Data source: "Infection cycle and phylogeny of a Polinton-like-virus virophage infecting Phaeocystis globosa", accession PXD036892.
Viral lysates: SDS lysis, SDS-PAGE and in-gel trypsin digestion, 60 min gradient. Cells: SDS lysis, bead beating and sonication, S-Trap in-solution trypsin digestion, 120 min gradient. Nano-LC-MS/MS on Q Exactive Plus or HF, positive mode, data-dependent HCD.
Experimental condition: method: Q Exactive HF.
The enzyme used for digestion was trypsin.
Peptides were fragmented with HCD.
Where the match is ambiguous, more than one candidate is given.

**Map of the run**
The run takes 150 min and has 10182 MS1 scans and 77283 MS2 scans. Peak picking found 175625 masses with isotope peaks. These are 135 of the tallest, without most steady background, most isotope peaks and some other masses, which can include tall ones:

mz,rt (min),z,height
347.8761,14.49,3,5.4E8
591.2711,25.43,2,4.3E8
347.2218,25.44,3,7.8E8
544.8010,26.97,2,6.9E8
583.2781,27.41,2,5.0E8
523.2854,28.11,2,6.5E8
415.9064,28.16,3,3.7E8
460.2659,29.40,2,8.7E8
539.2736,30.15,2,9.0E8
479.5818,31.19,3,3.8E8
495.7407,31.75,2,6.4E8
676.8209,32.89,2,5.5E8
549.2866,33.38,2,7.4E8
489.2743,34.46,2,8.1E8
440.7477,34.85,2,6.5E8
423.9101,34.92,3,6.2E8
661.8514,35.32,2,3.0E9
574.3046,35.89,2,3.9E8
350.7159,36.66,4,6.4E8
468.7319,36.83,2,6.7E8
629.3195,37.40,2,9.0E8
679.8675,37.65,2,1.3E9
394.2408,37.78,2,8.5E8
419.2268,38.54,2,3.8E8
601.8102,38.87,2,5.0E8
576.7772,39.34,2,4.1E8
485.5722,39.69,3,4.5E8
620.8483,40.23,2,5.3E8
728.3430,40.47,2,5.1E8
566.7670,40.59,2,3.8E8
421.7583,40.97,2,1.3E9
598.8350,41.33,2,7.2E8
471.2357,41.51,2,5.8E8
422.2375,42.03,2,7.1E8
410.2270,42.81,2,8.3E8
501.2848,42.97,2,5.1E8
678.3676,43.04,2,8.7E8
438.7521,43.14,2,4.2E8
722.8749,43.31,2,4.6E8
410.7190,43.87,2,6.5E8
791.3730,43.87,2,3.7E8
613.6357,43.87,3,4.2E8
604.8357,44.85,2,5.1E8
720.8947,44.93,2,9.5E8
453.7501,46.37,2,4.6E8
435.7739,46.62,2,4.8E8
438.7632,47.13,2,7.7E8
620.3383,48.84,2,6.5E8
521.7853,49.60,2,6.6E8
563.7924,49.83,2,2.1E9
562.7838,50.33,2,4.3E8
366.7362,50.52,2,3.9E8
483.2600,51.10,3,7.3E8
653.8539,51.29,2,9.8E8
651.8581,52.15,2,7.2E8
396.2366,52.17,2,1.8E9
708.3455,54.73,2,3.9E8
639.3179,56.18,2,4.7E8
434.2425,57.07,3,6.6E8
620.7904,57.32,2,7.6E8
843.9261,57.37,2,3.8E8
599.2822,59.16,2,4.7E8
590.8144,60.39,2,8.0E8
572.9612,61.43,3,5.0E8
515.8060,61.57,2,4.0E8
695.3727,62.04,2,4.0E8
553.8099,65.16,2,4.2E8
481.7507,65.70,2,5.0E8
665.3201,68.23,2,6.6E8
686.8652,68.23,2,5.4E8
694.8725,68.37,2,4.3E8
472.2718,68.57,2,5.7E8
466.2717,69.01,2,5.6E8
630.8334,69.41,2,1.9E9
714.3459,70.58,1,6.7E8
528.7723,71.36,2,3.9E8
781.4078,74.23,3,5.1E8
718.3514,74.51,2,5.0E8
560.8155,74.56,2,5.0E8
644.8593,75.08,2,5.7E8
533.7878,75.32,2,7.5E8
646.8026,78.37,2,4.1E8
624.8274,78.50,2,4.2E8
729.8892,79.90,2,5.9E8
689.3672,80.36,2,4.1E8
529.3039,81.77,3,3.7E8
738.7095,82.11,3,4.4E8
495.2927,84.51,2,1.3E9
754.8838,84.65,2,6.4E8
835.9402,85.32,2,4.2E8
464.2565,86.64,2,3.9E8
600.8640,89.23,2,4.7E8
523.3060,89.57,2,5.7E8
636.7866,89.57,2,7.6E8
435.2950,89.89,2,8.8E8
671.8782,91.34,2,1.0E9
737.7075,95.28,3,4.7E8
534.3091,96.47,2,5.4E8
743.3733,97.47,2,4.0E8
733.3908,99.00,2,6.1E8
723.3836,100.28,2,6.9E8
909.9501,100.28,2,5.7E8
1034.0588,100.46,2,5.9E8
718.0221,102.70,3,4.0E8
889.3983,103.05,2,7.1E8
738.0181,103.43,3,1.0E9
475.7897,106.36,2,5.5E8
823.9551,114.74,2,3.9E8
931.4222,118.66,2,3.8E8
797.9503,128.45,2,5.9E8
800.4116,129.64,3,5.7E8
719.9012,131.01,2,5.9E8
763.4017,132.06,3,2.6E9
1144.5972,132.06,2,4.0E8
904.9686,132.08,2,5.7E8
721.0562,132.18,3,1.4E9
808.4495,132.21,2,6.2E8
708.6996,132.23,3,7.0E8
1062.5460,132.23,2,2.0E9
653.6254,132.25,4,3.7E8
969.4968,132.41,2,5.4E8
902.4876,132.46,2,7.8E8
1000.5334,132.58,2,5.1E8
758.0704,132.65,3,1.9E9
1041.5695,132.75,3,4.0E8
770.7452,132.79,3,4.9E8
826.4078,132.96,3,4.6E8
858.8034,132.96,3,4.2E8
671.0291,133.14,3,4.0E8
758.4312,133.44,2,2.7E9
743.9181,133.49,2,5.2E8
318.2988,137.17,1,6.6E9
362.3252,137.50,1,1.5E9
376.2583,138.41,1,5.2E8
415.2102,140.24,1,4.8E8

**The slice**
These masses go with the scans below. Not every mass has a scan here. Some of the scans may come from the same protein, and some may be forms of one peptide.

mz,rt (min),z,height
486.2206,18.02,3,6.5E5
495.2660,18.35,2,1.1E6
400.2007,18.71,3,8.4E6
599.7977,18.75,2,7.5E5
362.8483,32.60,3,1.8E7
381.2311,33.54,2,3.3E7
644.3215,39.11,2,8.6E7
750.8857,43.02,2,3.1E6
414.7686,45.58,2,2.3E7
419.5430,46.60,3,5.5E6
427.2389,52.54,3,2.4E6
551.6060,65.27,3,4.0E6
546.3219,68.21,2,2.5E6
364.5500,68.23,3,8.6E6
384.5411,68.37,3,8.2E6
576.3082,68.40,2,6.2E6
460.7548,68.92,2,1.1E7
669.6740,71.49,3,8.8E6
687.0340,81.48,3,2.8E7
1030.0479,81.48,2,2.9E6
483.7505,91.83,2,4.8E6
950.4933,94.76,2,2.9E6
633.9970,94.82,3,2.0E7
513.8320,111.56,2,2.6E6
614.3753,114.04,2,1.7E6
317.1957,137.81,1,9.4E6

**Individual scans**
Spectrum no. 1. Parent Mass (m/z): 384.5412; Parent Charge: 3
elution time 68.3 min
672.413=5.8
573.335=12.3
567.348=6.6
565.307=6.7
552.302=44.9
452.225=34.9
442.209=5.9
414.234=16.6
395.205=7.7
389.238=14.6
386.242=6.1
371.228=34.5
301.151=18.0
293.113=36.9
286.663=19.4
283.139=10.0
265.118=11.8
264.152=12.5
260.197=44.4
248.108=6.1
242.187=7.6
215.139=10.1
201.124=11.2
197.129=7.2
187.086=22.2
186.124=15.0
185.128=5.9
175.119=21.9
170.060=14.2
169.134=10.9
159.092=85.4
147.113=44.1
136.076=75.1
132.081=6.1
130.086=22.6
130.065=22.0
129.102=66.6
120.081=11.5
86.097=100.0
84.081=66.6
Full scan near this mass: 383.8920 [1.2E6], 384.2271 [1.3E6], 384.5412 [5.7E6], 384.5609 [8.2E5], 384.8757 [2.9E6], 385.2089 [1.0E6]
Matched peaks:
84.081	immonium K-NH3
86.097	immonium L/I
129.102	y1-H2O
130.086	y1-NH3
136.076	immonium Y
147.113	y1
159.092	immonium W
186.124	b2
242.187	y2-H2O
260.197	y2
265.118	int. YE-CO
283.139	b3-H2O
293.113	int. YE
301.151	b3
371.228	y3-H2O
386.242	a4
389.238	y3
414.234	b4
552.302	y4
Candidates:
  GKDLWYEIK, probability 99%
From: ABC transporter domain-containing protein (PANT1444_LOCUS4614, A0A7S0E6W2, Phaeocystis antarctica)

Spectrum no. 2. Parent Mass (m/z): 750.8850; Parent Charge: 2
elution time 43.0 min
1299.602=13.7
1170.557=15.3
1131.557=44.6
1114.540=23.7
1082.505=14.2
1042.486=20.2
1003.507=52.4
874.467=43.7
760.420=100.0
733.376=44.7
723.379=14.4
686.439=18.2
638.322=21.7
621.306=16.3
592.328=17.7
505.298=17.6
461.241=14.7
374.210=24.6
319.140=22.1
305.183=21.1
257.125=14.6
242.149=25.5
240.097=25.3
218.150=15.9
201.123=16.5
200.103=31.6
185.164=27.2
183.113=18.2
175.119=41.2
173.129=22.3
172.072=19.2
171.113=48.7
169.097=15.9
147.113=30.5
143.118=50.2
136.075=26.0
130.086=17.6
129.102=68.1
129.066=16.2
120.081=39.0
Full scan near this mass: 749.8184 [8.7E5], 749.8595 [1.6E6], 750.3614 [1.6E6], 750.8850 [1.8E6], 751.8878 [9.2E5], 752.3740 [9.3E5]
Matched peaks:
129.102	y1-H2O
130.086	y1-NH3
143.118	a2
147.113	y1
169.097	int. PA
171.113	b2
200.103	int. AQ
201.123	y2-NH3
218.150	y2
242.149	b3
257.125	int. QQ
305.183	y3
505.298	y5
592.328	y6
621.306	y12-H2O²⁺
760.420	y8
874.467	y9
1003.507	y10
1114.540	y11-NH3
1131.557	y11
Candidates:
  GLAQQENPASSLSAK, probability 99%
From: Cyclic nucleotide-binding domain-containing protein (PANT1444_LOCUS12084, A0A7S0ER39, Phaeocystis antarctica)

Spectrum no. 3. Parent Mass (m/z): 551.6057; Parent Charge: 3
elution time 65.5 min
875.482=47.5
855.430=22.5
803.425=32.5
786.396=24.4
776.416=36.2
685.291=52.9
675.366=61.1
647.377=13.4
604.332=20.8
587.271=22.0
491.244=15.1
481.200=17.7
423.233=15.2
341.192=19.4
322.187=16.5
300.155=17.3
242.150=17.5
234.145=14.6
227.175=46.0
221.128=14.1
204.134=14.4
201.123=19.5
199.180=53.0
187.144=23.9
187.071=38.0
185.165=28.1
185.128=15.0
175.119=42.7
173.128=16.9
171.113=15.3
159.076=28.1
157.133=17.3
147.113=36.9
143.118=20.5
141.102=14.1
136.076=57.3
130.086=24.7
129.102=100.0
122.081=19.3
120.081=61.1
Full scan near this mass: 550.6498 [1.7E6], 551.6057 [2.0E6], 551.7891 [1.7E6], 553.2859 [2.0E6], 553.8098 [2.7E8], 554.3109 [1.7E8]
Matched peaks:
120.081	immonium F
129.102	y1-H2O
130.086	y1-NH3
147.113	y1
204.134	y2
322.187	int. LAH
341.192	y3
481.200	b4
685.291	b6
855.430	y8
Candidates:
  HLDDFGIDSQLAHGK, probability 90%
From: ABC transporter domain-containing protein (PANT1444_LOCUS4614, A0A7S0E6W2, Phaeocystis antarctica)

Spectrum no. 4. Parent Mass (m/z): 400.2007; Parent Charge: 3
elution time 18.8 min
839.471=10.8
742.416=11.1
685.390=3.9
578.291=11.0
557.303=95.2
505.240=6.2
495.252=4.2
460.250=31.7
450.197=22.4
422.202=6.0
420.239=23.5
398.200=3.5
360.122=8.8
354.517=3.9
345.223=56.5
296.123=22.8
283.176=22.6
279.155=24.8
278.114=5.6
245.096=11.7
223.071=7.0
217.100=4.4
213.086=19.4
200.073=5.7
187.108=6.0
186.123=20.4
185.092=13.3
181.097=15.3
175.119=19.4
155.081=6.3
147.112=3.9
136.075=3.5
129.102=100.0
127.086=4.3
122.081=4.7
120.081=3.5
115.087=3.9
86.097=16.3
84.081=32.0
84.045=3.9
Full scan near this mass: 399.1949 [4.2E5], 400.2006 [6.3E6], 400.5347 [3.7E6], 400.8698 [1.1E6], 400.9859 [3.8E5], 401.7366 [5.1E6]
Matched peaks:
84.081	immonium K-NH3
86.097	immonium L/I
127.086	int. PG-CO
155.081	int. PG
175.119	y1
181.097	b2-CH4SO
185.092	int. PD-CO
186.123	int. GK
213.086	int. PD
217.100	a2
245.096	b2
279.155	y5²⁺
283.176	int. PGK
296.123	b3-CH4SO
345.223	y3
360.122	b3
398.200	int. DPGK
420.239	y8²⁺
450.197	b5-CH4SO
460.250	y4
495.252	int. PDPGK
557.303	y5
578.291	b6-CH4SO
742.416	y7
839.471	y8
Candidates:
  M[+15.9949]PDPGKPDGIR, probability 99%
From: ABC transporter domain-containing protein (PANT1444_LOCUS4614, A0A7S0E6W2, Phaeocystis antarctica)

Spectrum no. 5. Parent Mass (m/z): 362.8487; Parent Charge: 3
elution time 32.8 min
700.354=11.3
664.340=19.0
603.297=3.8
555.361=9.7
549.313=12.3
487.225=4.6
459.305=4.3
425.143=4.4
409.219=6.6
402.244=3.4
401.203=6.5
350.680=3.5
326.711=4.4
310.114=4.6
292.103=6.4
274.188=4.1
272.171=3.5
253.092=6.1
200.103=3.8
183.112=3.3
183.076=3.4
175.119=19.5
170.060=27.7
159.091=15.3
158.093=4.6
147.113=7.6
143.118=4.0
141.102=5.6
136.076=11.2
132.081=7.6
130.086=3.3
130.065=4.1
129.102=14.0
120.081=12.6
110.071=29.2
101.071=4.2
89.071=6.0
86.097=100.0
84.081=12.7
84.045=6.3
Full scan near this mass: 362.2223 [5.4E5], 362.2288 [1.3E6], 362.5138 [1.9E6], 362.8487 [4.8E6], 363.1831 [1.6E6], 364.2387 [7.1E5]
Matched peaks:
84.045	immonium Q-NH3
86.097	immonium L/I
101.071	immonium Q
110.071	immonium H
120.081	immonium F
143.118	a2
158.093	y1-NH3
175.119	y1
253.092	int. DH
274.188	y2
310.114	int. GDH
401.203	y6²⁺
402.244	y3
425.143	int. GDHD
487.225	y8²⁺
549.313	y4
664.340	y5
Candidates:
  IGDHDFQVR, probability 99%
From: Translation initiation factor IF-3 (PANT1444_LOCUS15482, A0A7S0F4E2, Phaeocystis antarctica)

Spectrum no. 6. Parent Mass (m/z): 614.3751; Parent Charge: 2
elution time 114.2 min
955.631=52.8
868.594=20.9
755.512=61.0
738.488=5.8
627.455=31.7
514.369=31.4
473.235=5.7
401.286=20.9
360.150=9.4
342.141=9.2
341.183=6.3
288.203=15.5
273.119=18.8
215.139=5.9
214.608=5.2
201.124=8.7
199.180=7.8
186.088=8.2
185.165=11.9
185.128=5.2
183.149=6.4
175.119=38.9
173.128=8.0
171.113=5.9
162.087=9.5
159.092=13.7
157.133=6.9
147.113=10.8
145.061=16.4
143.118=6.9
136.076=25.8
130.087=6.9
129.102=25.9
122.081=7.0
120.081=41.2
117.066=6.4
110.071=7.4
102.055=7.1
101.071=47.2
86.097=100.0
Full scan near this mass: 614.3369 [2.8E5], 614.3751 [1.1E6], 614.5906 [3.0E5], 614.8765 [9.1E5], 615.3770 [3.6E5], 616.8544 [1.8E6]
Matched peaks:
86.097	immonium L/I
101.071	immonium Q
117.066	a2
145.061	b2
173.128	int. SL-CO
175.119	y1
186.088	int. GQ
201.124	int. SL
273.119	b3
288.203	y2
342.141	b4-H2O
360.150	b4
401.286	y3
473.235	b5
514.369	y4
627.455	y5
738.488	y6-NH3
755.512	y6
868.594	y7
955.631	y8
Candidates:
  SGQSLQLLLLR, probability 99%
From: THO complex subunit 2 (PANT1444_LOCUS4025, A0A7S0E577, Phaeocystis antarctica)

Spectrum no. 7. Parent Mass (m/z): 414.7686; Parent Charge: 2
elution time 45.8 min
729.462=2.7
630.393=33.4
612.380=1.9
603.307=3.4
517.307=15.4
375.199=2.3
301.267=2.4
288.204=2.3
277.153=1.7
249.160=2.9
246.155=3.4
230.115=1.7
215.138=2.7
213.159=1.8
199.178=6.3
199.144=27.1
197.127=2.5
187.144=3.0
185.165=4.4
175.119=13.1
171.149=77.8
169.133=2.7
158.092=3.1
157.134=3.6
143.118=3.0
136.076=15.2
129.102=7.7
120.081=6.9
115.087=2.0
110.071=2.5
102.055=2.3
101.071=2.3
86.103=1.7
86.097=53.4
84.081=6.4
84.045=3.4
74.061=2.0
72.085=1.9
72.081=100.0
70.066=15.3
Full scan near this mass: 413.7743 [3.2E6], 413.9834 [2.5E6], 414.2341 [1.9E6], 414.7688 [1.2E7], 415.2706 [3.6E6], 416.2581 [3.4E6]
Matched peaks:
72.081	immonium V
74.061	immonium T
84.045	immonium Q-NH3
86.097	immonium L/I
101.071	immonium Q
158.092	y1-NH3
171.149	a2
175.119	y1
185.165	int. VL-CO
187.144	int. LT-CO
197.127	int. LT-H2O
199.144	b2
213.159	int. VL
215.138	int. LT
230.115	int. TQ
288.204	y2
517.307	y4
612.380	y5-H2O
630.393	y5
729.462	y6
Candidates:
  VVLTQLR, probability 85%
From: ABC transporter domain-containing protein (PANT1444_LOCUS4614, A0A7S0E6W2, Phaeocystis antarctica)

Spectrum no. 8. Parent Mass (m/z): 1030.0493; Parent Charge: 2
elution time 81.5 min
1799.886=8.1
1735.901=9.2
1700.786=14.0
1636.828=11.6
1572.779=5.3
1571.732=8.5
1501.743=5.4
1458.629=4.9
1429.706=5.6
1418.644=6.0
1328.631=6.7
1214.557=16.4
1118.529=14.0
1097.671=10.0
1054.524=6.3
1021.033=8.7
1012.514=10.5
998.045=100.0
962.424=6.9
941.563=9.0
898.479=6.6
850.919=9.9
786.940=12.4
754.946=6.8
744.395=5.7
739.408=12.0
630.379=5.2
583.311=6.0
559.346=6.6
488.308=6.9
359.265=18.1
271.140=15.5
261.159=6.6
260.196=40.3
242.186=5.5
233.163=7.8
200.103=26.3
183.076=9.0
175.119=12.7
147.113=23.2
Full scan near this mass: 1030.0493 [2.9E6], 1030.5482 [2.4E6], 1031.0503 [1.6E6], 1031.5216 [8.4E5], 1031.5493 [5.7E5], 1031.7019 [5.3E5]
Matched peaks:
147.113	y1
183.076	b2-NH3
200.103	b2
242.186	y2-H2O
260.196	y2
271.140	b3
359.265	y3
488.308	y4
559.346	y5
583.311	int. PLTAAE
630.379	y6
754.946	y15-CH4SO²⁺
786.940	y15²⁺
850.919	b17²⁺
941.563	y9
962.424	b10
998.045	p-CH4SO²⁺
1021.033	p-H2O²⁺
1054.524	b11-CH4SO
1097.671	y10
1118.529	b11
1429.706	b14
1636.828	b17-CH4SO
1735.901	b18-CH4SO
1799.886	b18
Candidates:
  AQATDSGM[+15.9949]AIRPLTAAEVLK, probability 99%
From: ABC transporter domain-containing protein (PANT1444_LOCUS4614, A0A7S0E6W2, Phaeocystis antarctica)

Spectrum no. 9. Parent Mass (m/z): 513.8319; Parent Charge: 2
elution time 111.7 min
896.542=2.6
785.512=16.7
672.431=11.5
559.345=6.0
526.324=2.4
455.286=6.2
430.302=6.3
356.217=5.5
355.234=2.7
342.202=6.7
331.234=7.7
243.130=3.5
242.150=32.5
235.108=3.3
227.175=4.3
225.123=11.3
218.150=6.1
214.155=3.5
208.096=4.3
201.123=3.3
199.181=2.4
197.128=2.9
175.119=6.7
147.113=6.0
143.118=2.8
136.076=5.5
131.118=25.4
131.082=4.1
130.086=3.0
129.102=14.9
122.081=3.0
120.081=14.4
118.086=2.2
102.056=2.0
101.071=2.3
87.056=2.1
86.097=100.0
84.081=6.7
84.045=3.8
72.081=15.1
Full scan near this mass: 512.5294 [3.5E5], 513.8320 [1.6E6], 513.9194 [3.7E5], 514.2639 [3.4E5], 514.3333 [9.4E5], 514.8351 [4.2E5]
Matched peaks:
72.081	immonium V
84.045	immonium E-H2O
84.081	immonium K-NH3
86.097	immonium L/I
101.071	immonium Q
102.056	immonium E
129.102	y1-H2O
130.086	y1-NH3
147.113	y1
199.181	int. IL-CO
201.123	y2-NH3
214.155	a2
218.150	y2
225.123	b2-NH3
227.175	int. IL
242.150	b2
331.234	y3
342.202	int. LEV
355.234	b3
356.217	int. ILE
430.302	y4
455.286	int. ILEV
559.345	y5
672.431	y6
785.512	y7
896.542	y8-NH3
Candidates:
  LQILEVLAK, probability 99%
From: Band 7 domain-containing protein (PANT1444_LOCUS13006, A0A7S0HPH7, Phaeocystis antarctica)

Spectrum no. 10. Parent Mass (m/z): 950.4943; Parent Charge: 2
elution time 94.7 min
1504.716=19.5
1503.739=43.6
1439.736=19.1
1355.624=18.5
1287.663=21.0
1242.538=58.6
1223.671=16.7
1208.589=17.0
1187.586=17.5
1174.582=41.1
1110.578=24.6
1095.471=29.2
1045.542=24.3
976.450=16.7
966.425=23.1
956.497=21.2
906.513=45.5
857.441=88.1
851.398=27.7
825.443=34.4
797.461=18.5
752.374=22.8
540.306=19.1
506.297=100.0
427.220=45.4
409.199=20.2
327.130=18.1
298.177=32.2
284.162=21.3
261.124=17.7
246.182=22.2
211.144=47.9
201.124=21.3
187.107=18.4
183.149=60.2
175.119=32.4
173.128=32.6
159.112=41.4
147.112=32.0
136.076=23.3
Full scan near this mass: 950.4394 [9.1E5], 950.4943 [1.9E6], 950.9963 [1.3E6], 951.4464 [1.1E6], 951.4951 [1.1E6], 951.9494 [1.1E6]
Matched peaks:
136.076	immonium Y
147.112	y1
159.112	a2
173.128	int. LS-CO
183.149	int. PL-CO
187.107	b2
201.124	int. LS
211.144	int. PL
246.182	y2
261.124	int. PY
284.162	b3
298.177	int. PLS
427.220	int. PLSE
506.297	y4
540.306	int. PLSEI
752.374	y12²⁺
797.461	y6
825.443	y14-CH4SO²⁺
857.441	y14²⁺
956.497	b9
1045.542	y8
1110.578	y9-CH4SO
1174.582	y9
1223.671	y10-CH4SO
1287.663	y10
1439.736	y12-CH4SO
1503.739	y12
Candidates:
  SVPLSEIETM[+15.9949]YKPYVK, probability 99%
From: ABC transporter domain-containing protein (PANT1444_LOCUS4614, A0A7S0E6W2, Phaeocystis antarctica)

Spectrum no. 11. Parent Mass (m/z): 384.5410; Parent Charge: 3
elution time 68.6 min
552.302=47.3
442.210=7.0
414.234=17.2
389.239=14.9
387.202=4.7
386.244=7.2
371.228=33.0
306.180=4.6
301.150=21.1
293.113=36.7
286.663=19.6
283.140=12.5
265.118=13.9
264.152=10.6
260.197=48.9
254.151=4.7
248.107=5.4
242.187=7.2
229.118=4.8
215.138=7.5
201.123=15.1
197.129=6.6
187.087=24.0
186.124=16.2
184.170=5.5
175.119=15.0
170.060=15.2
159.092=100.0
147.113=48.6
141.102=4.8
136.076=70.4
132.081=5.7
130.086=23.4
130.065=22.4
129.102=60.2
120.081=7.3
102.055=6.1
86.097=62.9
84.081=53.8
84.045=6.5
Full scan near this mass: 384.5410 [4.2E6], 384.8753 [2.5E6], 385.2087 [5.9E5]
Same precursor as scan 1 and at about the same time. The peaks in common include scan 1's b2, b3, b4, y1, y2, y3 and y4.
Matched peaks:
84.045	immonium E-H2O
84.081	immonium K-NH3
86.097	immonium L/I
102.055	immonium E
129.102	y1-H2O
130.086	y1-NH3
136.076	immonium Y
147.113	y1
159.092	immonium W
186.124	b2
201.123	int. DL-CO
229.118	int. DL
242.187	y2-H2O
260.197	y2
265.118	int. YE-CO
283.140	b3-H2O
293.113	int. YE
301.150	b3
371.228	y3-H2O
389.239	y3
414.234	b4
552.302	y4
Candidates:
  GKDLWYEIK, probability 99%
From: ABC transporter domain-containing protein (PANT1444_LOCUS4614, A0A7S0E6W2, Phaeocystis antarctica)

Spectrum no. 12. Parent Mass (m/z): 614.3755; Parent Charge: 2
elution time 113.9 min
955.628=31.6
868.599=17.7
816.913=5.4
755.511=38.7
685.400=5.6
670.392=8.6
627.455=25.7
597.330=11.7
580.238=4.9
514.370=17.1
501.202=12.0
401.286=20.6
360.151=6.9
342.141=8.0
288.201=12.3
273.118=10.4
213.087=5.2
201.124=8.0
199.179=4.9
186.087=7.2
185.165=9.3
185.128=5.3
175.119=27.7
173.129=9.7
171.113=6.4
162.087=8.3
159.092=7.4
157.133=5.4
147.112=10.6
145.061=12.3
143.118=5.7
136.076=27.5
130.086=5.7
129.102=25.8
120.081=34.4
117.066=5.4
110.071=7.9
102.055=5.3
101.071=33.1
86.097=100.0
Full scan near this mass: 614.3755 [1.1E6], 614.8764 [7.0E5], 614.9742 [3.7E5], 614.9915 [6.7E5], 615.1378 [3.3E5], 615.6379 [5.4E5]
Same precursor as scan 6 and at about the same time. Recurring here: that scan's y1, y2, y3, y4, y5, y6, y7 and y8.
Matched peaks:
86.097	immonium L/I
101.071	immonium Q
117.066	a2
145.061	b2
173.129	int. SL-CO
175.119	y1
186.087	int. GQ
201.124	int. SL
273.118	b3
288.201	y2
342.141	b4-H2O
360.151	b4
401.286	y3
514.370	y4
627.455	y5
755.511	y6
868.599	y7
955.628	y8
Candidates:
  SGQSLQLLLLR, probability 99%
From: THO complex subunit 2 (PANT1444_LOCUS4025, A0A7S0E577, Phaeocystis antarctica)

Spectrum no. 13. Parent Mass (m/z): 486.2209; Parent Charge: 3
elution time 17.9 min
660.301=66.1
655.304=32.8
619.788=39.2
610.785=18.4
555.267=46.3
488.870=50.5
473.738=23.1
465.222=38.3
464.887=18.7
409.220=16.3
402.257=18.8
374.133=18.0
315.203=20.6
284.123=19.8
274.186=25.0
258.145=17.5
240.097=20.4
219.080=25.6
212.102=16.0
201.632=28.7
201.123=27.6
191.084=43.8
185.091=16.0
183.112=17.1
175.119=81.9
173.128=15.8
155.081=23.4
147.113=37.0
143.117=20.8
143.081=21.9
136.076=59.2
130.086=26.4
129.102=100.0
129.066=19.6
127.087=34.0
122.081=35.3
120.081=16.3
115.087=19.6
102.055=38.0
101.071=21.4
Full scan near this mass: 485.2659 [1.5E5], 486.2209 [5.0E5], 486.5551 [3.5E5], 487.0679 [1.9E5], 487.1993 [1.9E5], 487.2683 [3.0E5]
Matched peaks: no ion series assigned
Candidates: unidentified

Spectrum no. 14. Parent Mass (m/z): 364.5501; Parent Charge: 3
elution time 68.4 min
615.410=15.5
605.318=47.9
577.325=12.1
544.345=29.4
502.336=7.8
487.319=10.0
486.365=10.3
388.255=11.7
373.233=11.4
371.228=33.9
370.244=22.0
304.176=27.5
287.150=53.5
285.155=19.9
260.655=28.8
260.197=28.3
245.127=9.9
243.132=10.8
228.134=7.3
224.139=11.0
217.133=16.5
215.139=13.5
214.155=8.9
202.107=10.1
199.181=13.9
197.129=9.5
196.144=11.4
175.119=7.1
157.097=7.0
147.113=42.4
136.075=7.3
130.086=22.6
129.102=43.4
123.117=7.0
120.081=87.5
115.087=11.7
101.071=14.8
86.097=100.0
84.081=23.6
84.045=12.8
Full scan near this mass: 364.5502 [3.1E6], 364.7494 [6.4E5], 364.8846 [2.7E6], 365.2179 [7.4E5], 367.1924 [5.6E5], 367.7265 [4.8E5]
Matched peaks:
84.045	immonium Q-NH3
84.081	immonium K-NH3
86.097	immonium L/I
101.071	immonium Q
120.081	immonium F
129.102	y1-H2O
130.086	y1-NH3
147.113	y1
157.097	int. GV
217.133	int. PF-CO
228.134	int. VQ
245.127	int. PF
260.197	y2
285.155	int. GVQ
287.150	b2-NH3
304.176	b2
370.244	y3-H2O
371.228	y3-NH3
373.233	a3
388.255	y3
487.319	y4
544.345	y5
577.325	a5
605.318	b5
Candidates:
  FRPFGVQIK, probability 99%
From: Band 7 domain-containing protein (PANT1444_LOCUS13006, A0A7S0HPH7, Phaeocystis antarctica)

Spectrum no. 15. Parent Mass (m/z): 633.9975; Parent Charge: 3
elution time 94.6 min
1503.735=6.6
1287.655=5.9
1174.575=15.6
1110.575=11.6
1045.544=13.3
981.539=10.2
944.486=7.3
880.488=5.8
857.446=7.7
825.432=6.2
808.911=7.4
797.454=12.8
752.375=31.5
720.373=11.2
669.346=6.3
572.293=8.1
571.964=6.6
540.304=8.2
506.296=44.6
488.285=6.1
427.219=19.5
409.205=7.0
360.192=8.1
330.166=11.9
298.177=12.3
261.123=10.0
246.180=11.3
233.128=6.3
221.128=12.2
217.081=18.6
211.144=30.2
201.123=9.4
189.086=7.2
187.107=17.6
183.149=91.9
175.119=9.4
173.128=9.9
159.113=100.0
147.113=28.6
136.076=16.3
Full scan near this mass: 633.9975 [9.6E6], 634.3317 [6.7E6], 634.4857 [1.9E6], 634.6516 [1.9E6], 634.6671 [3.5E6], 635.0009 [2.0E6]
The same neutral mass as scan 10, at another charge and at about the same time. Recurring here: scan 10's y4, y6, y8, y9, y10, y12, y12²⁺ and y14²⁺.
Matched peaks:
136.076	immonium Y
147.113	y1
159.113	a2
173.128	int. LS-CO
183.149	int. PL-CO
187.107	b2
189.086	int. SE-CO
201.123	int. LS
211.144	int. PL
217.081	int. SE
233.128	int. PY-CO
246.180	y2
261.123	int. PY
298.177	int. PLS
330.166	int. LSE
360.192	int. PYV
427.219	int. PLSE
488.285	y4-H2O
506.296	y4
540.304	int. PLSEI
571.964	y14³⁺
572.293	y14³⁺+i
669.346	int. PLSEIE
720.373	y12-CH4SO²⁺
752.375	y12²⁺
797.454	y6
808.911	y13²⁺
857.446	y14²⁺
880.488	y7-CH4SO
944.486	y7
981.539	y8-CH4SO
1045.544	y8
1110.575	y9-CH4SO
1174.575	y9
1287.655	y10
1503.735	y12
Candidates:
  SVPLSEIETM[+15.9949]YKPYVK, probability 99%
From: ABC transporter domain-containing protein (PANT1444_LOCUS4614, A0A7S0E6W2, Phaeocystis antarctica)

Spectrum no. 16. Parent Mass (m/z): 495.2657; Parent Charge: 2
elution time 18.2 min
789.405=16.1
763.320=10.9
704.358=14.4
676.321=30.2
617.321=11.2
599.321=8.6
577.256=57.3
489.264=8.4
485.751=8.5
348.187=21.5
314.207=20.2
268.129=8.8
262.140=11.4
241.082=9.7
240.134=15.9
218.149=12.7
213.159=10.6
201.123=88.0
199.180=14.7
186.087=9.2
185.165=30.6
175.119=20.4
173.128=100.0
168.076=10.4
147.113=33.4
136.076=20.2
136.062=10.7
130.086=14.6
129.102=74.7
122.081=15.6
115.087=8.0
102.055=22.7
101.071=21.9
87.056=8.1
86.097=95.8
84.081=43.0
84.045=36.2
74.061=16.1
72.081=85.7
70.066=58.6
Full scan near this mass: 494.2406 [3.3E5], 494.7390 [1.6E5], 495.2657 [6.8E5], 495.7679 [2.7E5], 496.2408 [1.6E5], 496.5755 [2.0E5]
Matched peaks:
72.081	immonium V
74.061	a1
84.081	immonium K-NH3
86.097	immonium L/I
129.102	y1-H2O
130.086	y1-NH3
147.113	y1
173.128	a2
185.165	int. VI-CO
201.123	b2
213.159	int. VI
314.207	b3
348.187	y4
577.256	y7
676.321	y8
789.405	y9
Candidates:
  TVIVGGN[+0.9840]GSGK, probability 95%
From: ABC transporter domain-containing protein (PANT1444_LOCUS4614, A0A7S0E6W2, Phaeocystis antarctica)

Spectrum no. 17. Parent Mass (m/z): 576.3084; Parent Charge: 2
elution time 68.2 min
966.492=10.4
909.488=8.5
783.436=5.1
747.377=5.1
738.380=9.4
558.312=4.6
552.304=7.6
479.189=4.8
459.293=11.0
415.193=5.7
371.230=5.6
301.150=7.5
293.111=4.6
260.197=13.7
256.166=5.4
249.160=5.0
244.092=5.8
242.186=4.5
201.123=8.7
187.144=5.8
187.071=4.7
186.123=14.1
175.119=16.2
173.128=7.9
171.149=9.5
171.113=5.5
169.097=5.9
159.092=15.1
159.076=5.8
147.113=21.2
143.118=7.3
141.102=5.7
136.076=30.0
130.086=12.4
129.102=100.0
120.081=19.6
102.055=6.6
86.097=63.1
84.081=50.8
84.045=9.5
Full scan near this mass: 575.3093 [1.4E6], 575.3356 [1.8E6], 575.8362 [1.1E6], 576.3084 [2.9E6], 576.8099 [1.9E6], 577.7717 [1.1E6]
The same neutral mass as scan 1, at another charge and at about the same time. Shared peaks include that scan's b2, b3, y1, y2 and y4.
Matched peaks:
84.045	immonium E-H2O
84.081	immonium K-NH3
86.097	immonium L/I
102.055	immonium E
129.102	y1-H2O
130.086	y1-NH3
136.076	immonium Y
147.113	y1
159.092	immonium W
169.097	b2-NH3
186.123	b2
242.186	y2-H2O
260.197	y2
301.150	b3
371.230	y3-H2O
479.189	int. WYE
552.304	y4
738.380	y5
966.492	y7
Candidates:
  GKDLWYEIK, probability 99%
From: ABC transporter domain-containing protein (PANT1444_LOCUS4614, A0A7S0E6W2, Phaeocystis antarctica)

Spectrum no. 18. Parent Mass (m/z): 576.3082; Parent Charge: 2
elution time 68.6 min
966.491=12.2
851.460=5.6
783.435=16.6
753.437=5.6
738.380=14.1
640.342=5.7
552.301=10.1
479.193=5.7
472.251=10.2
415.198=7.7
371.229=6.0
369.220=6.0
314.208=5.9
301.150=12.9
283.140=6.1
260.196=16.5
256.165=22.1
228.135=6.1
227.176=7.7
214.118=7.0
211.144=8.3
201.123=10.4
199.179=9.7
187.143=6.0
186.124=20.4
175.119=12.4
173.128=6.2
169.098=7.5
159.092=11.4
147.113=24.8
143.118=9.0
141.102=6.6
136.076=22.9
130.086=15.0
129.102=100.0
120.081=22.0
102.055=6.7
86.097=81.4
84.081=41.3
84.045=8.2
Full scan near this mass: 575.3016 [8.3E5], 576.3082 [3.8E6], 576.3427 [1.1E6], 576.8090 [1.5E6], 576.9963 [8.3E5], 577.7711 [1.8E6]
Same neutral mass as scan 1, in a different charge state and at about the same time. Shared peaks include scan 1's b2, b3, y1, y2 and y4.
Matched peaks:
84.045	immonium E-H2O
84.081	immonium K-NH3
86.097	immonium L/I
102.055	immonium E
129.102	y1-H2O
130.086	y1-NH3
136.076	immonium Y
147.113	y1
159.092	immonium W
169.098	b2-NH3
186.124	b2
260.196	y2
283.140	b3-H2O
301.150	b3
371.229	y3-H2O
415.198	int. DLW
479.193	int. WYE
552.301	y4
738.380	y5
851.460	y6
966.491	y7
Candidates:
  GKDLWYEIK, probability 99%
From: ABC transporter domain-containing protein (PANT1444_LOCUS4614, A0A7S0E6W2, Phaeocystis antarctica)

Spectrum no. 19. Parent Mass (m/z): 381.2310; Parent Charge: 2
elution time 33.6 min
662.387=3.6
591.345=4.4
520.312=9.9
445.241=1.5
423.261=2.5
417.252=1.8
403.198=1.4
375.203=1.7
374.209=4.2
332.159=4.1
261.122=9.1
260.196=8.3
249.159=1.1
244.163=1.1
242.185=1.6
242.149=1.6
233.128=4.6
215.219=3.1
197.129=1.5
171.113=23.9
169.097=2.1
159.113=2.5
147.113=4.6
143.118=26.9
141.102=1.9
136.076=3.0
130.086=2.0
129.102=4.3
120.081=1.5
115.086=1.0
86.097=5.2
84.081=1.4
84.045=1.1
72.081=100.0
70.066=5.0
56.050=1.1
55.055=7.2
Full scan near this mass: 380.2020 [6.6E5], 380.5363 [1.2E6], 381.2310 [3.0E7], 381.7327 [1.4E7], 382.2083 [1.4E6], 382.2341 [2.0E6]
Matched peaks: no ion series assigned
Candidates: none found

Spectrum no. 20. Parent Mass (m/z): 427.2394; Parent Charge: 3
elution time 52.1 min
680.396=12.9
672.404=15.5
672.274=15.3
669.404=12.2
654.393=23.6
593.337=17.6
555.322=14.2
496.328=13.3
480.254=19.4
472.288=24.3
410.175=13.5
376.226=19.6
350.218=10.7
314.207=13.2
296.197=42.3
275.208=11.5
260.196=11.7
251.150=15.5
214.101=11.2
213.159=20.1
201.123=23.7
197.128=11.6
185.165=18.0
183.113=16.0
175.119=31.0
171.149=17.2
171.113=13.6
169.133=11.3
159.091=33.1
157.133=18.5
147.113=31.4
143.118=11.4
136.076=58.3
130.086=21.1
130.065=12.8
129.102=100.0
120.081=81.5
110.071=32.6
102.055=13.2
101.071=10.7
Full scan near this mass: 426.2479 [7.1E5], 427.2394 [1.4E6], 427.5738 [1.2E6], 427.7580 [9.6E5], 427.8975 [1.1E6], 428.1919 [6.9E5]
Matched peaks:
102.055	immonium E
129.102	y1-H2O
130.086	y1-NH3
136.076	immonium Y
147.113	y1
159.091	immonium W
275.208	y2
680.396	y5
Candidates:
  GKDLWYEIKK, probability 90%
From: ABC transporter domain-containing protein (PANT1444_LOCUS4614, A0A7S0E6W2, Phaeocystis antarctica)

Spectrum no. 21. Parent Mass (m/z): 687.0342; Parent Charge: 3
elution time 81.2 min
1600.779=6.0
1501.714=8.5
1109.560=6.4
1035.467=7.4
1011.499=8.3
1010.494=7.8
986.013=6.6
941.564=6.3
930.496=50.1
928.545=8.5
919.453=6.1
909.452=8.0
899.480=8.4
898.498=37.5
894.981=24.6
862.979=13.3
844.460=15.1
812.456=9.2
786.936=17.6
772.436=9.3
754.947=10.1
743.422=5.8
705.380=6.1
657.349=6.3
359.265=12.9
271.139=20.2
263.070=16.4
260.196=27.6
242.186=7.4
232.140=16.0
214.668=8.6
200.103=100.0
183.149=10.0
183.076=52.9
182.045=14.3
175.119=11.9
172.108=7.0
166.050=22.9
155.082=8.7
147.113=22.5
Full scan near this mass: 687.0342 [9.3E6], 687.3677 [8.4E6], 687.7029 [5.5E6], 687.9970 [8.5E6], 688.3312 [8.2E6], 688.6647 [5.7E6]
Same neutral mass as scan 8, at another charge and at about the same time. Shared peaks include scan 8's b2, b3, y1, y2, y3, y9 and y15²⁺.
Matched peaks:
147.113	y1
172.108	a2
183.076	b2-NH3
200.103	b2
242.186	y2-H2O
260.196	y2
271.139	b3
359.265	y3
743.422	y14²⁺
786.936	y15²⁺
812.456	y16-CH4SO²⁺
844.460	y16²⁺
862.979	y17-CH4SO²⁺
894.981	y17²⁺
898.498	y18-CH4SO²⁺
930.496	y18²⁺
941.564	y9
986.013	y19-NH3²⁺
Candidates:
  AQATDSGM[+15.9949]AIRPLTAAEVLK, probability 90%
From: ABC transporter domain-containing protein (PANT1444_LOCUS4614, A0A7S0E6W2, Phaeocystis antarctica)

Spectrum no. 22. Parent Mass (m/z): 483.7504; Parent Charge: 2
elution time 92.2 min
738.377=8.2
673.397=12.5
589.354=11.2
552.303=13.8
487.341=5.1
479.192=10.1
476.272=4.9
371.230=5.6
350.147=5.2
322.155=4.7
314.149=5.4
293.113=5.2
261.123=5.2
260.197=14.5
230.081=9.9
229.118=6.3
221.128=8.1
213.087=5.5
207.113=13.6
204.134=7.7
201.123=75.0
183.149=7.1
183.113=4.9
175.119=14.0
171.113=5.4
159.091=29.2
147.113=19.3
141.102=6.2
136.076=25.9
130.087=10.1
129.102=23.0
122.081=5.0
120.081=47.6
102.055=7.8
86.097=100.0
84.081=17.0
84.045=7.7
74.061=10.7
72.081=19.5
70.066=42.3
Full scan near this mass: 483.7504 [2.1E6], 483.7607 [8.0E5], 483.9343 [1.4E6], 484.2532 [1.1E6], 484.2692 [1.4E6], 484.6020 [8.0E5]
Relative to scan 11, this peptide measures about 185.11 Da lighter. The peaks in common include that scan's y1, y2 and y4. Moved by the same mass: that scan's b4 to 229.118 (b2 here).
Matched peaks:
84.045	immonium E-H2O
84.081	immonium K-NH3
86.097	immonium L/I
102.055	immonium E
129.102	y1-H2O
130.087	y1-NH3
136.076	immonium Y
147.113	y1
159.091	immonium W
201.123	a2
229.118	b2
260.197	y2
293.113	int. YE
371.230	y3-H2O
479.192	int. WYE
552.303	y4
738.377	y5
Candidates:
  DLWYEIK, probability 55%
From: ABC transporter domain-containing protein (PANT1444_LOCUS4614, A0A7S0E6W2, Phaeocystis antarctica), if the peptide is right

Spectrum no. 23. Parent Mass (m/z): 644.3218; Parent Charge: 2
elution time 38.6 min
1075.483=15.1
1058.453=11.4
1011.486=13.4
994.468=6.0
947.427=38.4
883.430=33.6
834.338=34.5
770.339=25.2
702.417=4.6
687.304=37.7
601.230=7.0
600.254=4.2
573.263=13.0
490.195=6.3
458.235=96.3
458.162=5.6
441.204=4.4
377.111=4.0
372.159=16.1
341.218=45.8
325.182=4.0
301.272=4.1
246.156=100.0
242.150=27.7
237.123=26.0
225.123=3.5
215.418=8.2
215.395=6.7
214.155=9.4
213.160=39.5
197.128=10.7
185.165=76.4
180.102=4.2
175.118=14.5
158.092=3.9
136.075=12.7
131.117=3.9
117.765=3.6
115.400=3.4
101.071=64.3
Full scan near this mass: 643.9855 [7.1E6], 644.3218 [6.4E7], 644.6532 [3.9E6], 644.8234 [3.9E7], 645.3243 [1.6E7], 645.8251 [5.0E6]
Matched peaks: no ion series assigned
Candidates: unassigned

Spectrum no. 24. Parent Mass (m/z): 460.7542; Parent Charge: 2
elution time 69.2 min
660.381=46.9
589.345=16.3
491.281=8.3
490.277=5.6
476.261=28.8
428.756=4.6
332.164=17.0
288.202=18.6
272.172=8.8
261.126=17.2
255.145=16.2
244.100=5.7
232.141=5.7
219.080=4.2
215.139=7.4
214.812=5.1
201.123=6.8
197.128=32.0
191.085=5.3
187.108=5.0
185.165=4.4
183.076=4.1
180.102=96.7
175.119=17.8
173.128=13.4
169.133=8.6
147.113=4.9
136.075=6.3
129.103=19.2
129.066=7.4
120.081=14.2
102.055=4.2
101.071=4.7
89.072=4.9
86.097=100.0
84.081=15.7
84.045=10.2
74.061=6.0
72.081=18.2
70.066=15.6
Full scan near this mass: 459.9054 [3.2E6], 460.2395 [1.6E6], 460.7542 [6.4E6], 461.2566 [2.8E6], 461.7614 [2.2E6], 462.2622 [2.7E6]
Matched peaks:
70.066	immonium P
86.097	immonium L/I
120.081	immonium F
175.119	y1
191.085	int. M[+15.9949]A-CO
197.128	b2-CH4SO
219.080	int. M[+15.9949]A
255.145	y2-NH3
261.126	b2
272.172	y2
332.164	b3
428.756	p-CH4SO²⁺
476.261	y4
589.345	y5
660.381	y6
Candidates:
  LM[+15.9949]ALGFPR, probability 99%
From: UV excision repair protein RAD23 (PANT1444_LOCUS20866, A0A7S0NGK0, Phaeocystis antarctica)

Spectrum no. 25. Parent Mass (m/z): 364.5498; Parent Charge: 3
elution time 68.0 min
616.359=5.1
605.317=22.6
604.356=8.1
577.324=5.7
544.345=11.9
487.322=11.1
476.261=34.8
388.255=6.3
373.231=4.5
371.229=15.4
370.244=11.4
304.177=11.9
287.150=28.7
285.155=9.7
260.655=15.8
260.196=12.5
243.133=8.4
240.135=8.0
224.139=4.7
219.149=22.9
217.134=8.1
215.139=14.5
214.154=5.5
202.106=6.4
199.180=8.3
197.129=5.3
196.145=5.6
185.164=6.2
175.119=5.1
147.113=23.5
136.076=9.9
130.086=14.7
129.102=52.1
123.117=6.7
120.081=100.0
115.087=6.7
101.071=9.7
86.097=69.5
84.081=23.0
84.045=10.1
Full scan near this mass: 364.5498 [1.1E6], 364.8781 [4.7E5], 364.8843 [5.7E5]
Same precursor as scan 14 and at about the same time. Shared peaks include that scan's b2, b5, y1, y2, y3, y4 and y5.
Matched peaks:
84.045	immonium Q-NH3
84.081	immonium K-NH3
86.097	immonium L/I
101.071	immonium Q
120.081	immonium F
129.102	y1-H2O
130.086	y1-NH3
147.113	y1
260.196	y2
285.155	int. GVQ
287.150	b2-NH3
304.177	b2
370.244	y3-H2O
371.229	y3-NH3
373.231	a3
388.255	y3
487.322	y4
544.345	y5
577.324	a5
605.317	b5
Candidates:
  FRPFGVQIK, probability 99%
From: Band 7 domain-containing protein (PANT1444_LOCUS13006, A0A7S0HPH7, Phaeocystis antarctica)

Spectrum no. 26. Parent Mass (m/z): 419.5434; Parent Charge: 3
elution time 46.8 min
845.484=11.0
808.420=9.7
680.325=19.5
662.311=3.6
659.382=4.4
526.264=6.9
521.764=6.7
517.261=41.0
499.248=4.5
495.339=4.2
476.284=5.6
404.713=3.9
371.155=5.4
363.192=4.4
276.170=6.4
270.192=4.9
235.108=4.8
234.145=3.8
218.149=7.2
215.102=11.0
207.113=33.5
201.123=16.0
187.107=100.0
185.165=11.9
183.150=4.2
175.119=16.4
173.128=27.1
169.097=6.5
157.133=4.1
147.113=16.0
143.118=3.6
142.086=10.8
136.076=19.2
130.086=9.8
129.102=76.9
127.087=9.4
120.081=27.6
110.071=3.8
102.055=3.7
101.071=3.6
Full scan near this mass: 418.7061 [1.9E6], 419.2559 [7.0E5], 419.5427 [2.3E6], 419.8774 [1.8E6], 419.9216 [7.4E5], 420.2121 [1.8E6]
Matched peaks: no ion series assigned
Candidates: no confident match

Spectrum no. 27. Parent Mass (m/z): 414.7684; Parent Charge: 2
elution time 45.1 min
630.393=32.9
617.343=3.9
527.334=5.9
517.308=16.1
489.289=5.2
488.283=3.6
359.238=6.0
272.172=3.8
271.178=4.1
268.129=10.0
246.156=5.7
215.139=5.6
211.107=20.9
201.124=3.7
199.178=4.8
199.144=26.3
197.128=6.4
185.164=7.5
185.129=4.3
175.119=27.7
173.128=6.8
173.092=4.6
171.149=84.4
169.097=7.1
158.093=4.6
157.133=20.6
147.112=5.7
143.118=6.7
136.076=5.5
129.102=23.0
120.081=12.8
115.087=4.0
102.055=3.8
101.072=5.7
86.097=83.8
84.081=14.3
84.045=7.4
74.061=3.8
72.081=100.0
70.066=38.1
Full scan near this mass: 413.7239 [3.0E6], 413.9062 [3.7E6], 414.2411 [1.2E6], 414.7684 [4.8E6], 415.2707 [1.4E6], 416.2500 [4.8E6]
Matched peaks:
72.081	immonium V
74.061	immonium T
84.045	immonium Q-NH3
86.097	immonium L/I
101.072	immonium Q
158.093	y1-NH3
171.149	a2
175.119	y1
197.128	int. LT-H2O
199.144	b2
215.139	int. LT
271.178	y2-NH3
517.308	y4
630.393	y5
Candidates:
  VVLTQLR, probability 40%
From: ABC transporter domain-containing protein (PANT1444_LOCUS4614, A0A7S0E6W2, Phaeocystis antarctica), if the peptide is right

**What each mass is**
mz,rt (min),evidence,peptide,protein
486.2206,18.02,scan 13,unknown,-
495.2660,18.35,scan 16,TVIVGGN[+0.9840]GSGK,ABC transporter domain-containing protein (A0A7S0E6W2)
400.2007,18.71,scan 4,M[+15.9949]PDPGKPDGIR,ABC transporter domain-containing protein (A0A7S0E6W2)
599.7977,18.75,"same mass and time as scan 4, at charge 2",M[+15.9949]PDPGKPDGIR,ABC transporter domain-containing protein (A0A7S0E6W2)
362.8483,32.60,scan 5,IGDHDFQVR,Translation initiation factor IF-3 (A0A7S0F4E2)
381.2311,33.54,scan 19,unknown,-
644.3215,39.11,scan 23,unknown,-
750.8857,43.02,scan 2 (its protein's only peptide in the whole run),GLAQQENPASSLSAK,Cyclic nucleotide-binding domain-containing protein (A0A7S0ER39) (rests on one peptide)
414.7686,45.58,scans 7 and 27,VVLTQLR,ABC transporter domain-containing protein (A0A7S0E6W2)
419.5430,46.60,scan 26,unknown,-
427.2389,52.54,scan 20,GKDLWYEIKK,ABC transporter domain-containing protein (A0A7S0E6W2)
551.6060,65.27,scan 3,HLDDFGIDSQLAHGK,ABC transporter domain-containing protein (A0A7S0E6W2)
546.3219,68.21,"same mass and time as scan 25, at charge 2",FRPFGVQIK,Band 7 domain-containing protein (A0A7S0HPH7)
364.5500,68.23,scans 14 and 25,FRPFGVQIK,Band 7 domain-containing protein (A0A7S0HPH7)
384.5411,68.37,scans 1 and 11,GKDLWYEIK,ABC transporter domain-containing protein (A0A7S0E6W2)
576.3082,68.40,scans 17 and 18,GKDLWYEIK,ABC transporter domain-containing protein (A0A7S0E6W2)
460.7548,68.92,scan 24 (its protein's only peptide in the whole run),LM[+15.9949]ALGFPR,UV excision repair protein RAD23 (A0A7S0NGK0) (rests on one peptide)
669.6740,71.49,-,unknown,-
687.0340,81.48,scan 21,AQATDSGM[+15.9949]AIRPLTAAEVLK,ABC transporter domain-containing protein (A0A7S0E6W2)
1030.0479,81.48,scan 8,AQATDSGM[+15.9949]AIRPLTAAEVLK,ABC transporter domain-containing protein (A0A7S0E6W2)
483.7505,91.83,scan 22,DLWYEIK (uncertain),"ABC transporter domain-containing protein (A0A7S0E6W2), if the peptide is right"
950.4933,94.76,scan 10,SVPLSEIETM[+15.9949]YKPYVK,ABC transporter domain-containing protein (A0A7S0E6W2)
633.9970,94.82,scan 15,SVPLSEIETM[+15.9949]YKPYVK,ABC transporter domain-containing protein (A0A7S0E6W2)
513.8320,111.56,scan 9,LQILEVLAK,Band 7 domain-containing protein (A0A7S0HPH7)
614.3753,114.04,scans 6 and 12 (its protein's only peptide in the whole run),SGQSLQLLLLR,THO complex subunit 2 (A0A7S0E577) (rests on one peptide)
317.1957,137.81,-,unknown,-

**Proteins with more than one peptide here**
- Scans 1, 3, 4, 7, 8, 10, 11, 15, 16, 17, 18, 20 and 21: 8 peptides of ABC transporter domain-containing protein (PANT1444_LOCUS4614, A0A7S0E6W2, Phaeocystis antarctica). These scans cover residues 53-63, 100-110, 205-214, 225-240, 250-284 and 362-368 of its 373 residues. Scans 22 and 27 may belong here too.
- Scans 9, 14 and 25: 2 peptides of Band 7 domain-containing protein (PANT1444_LOCUS13006, A0A7S0HPH7, Phaeocystis antarctica). These scans cover residues 184-192 and 380-388 of its 416 residues.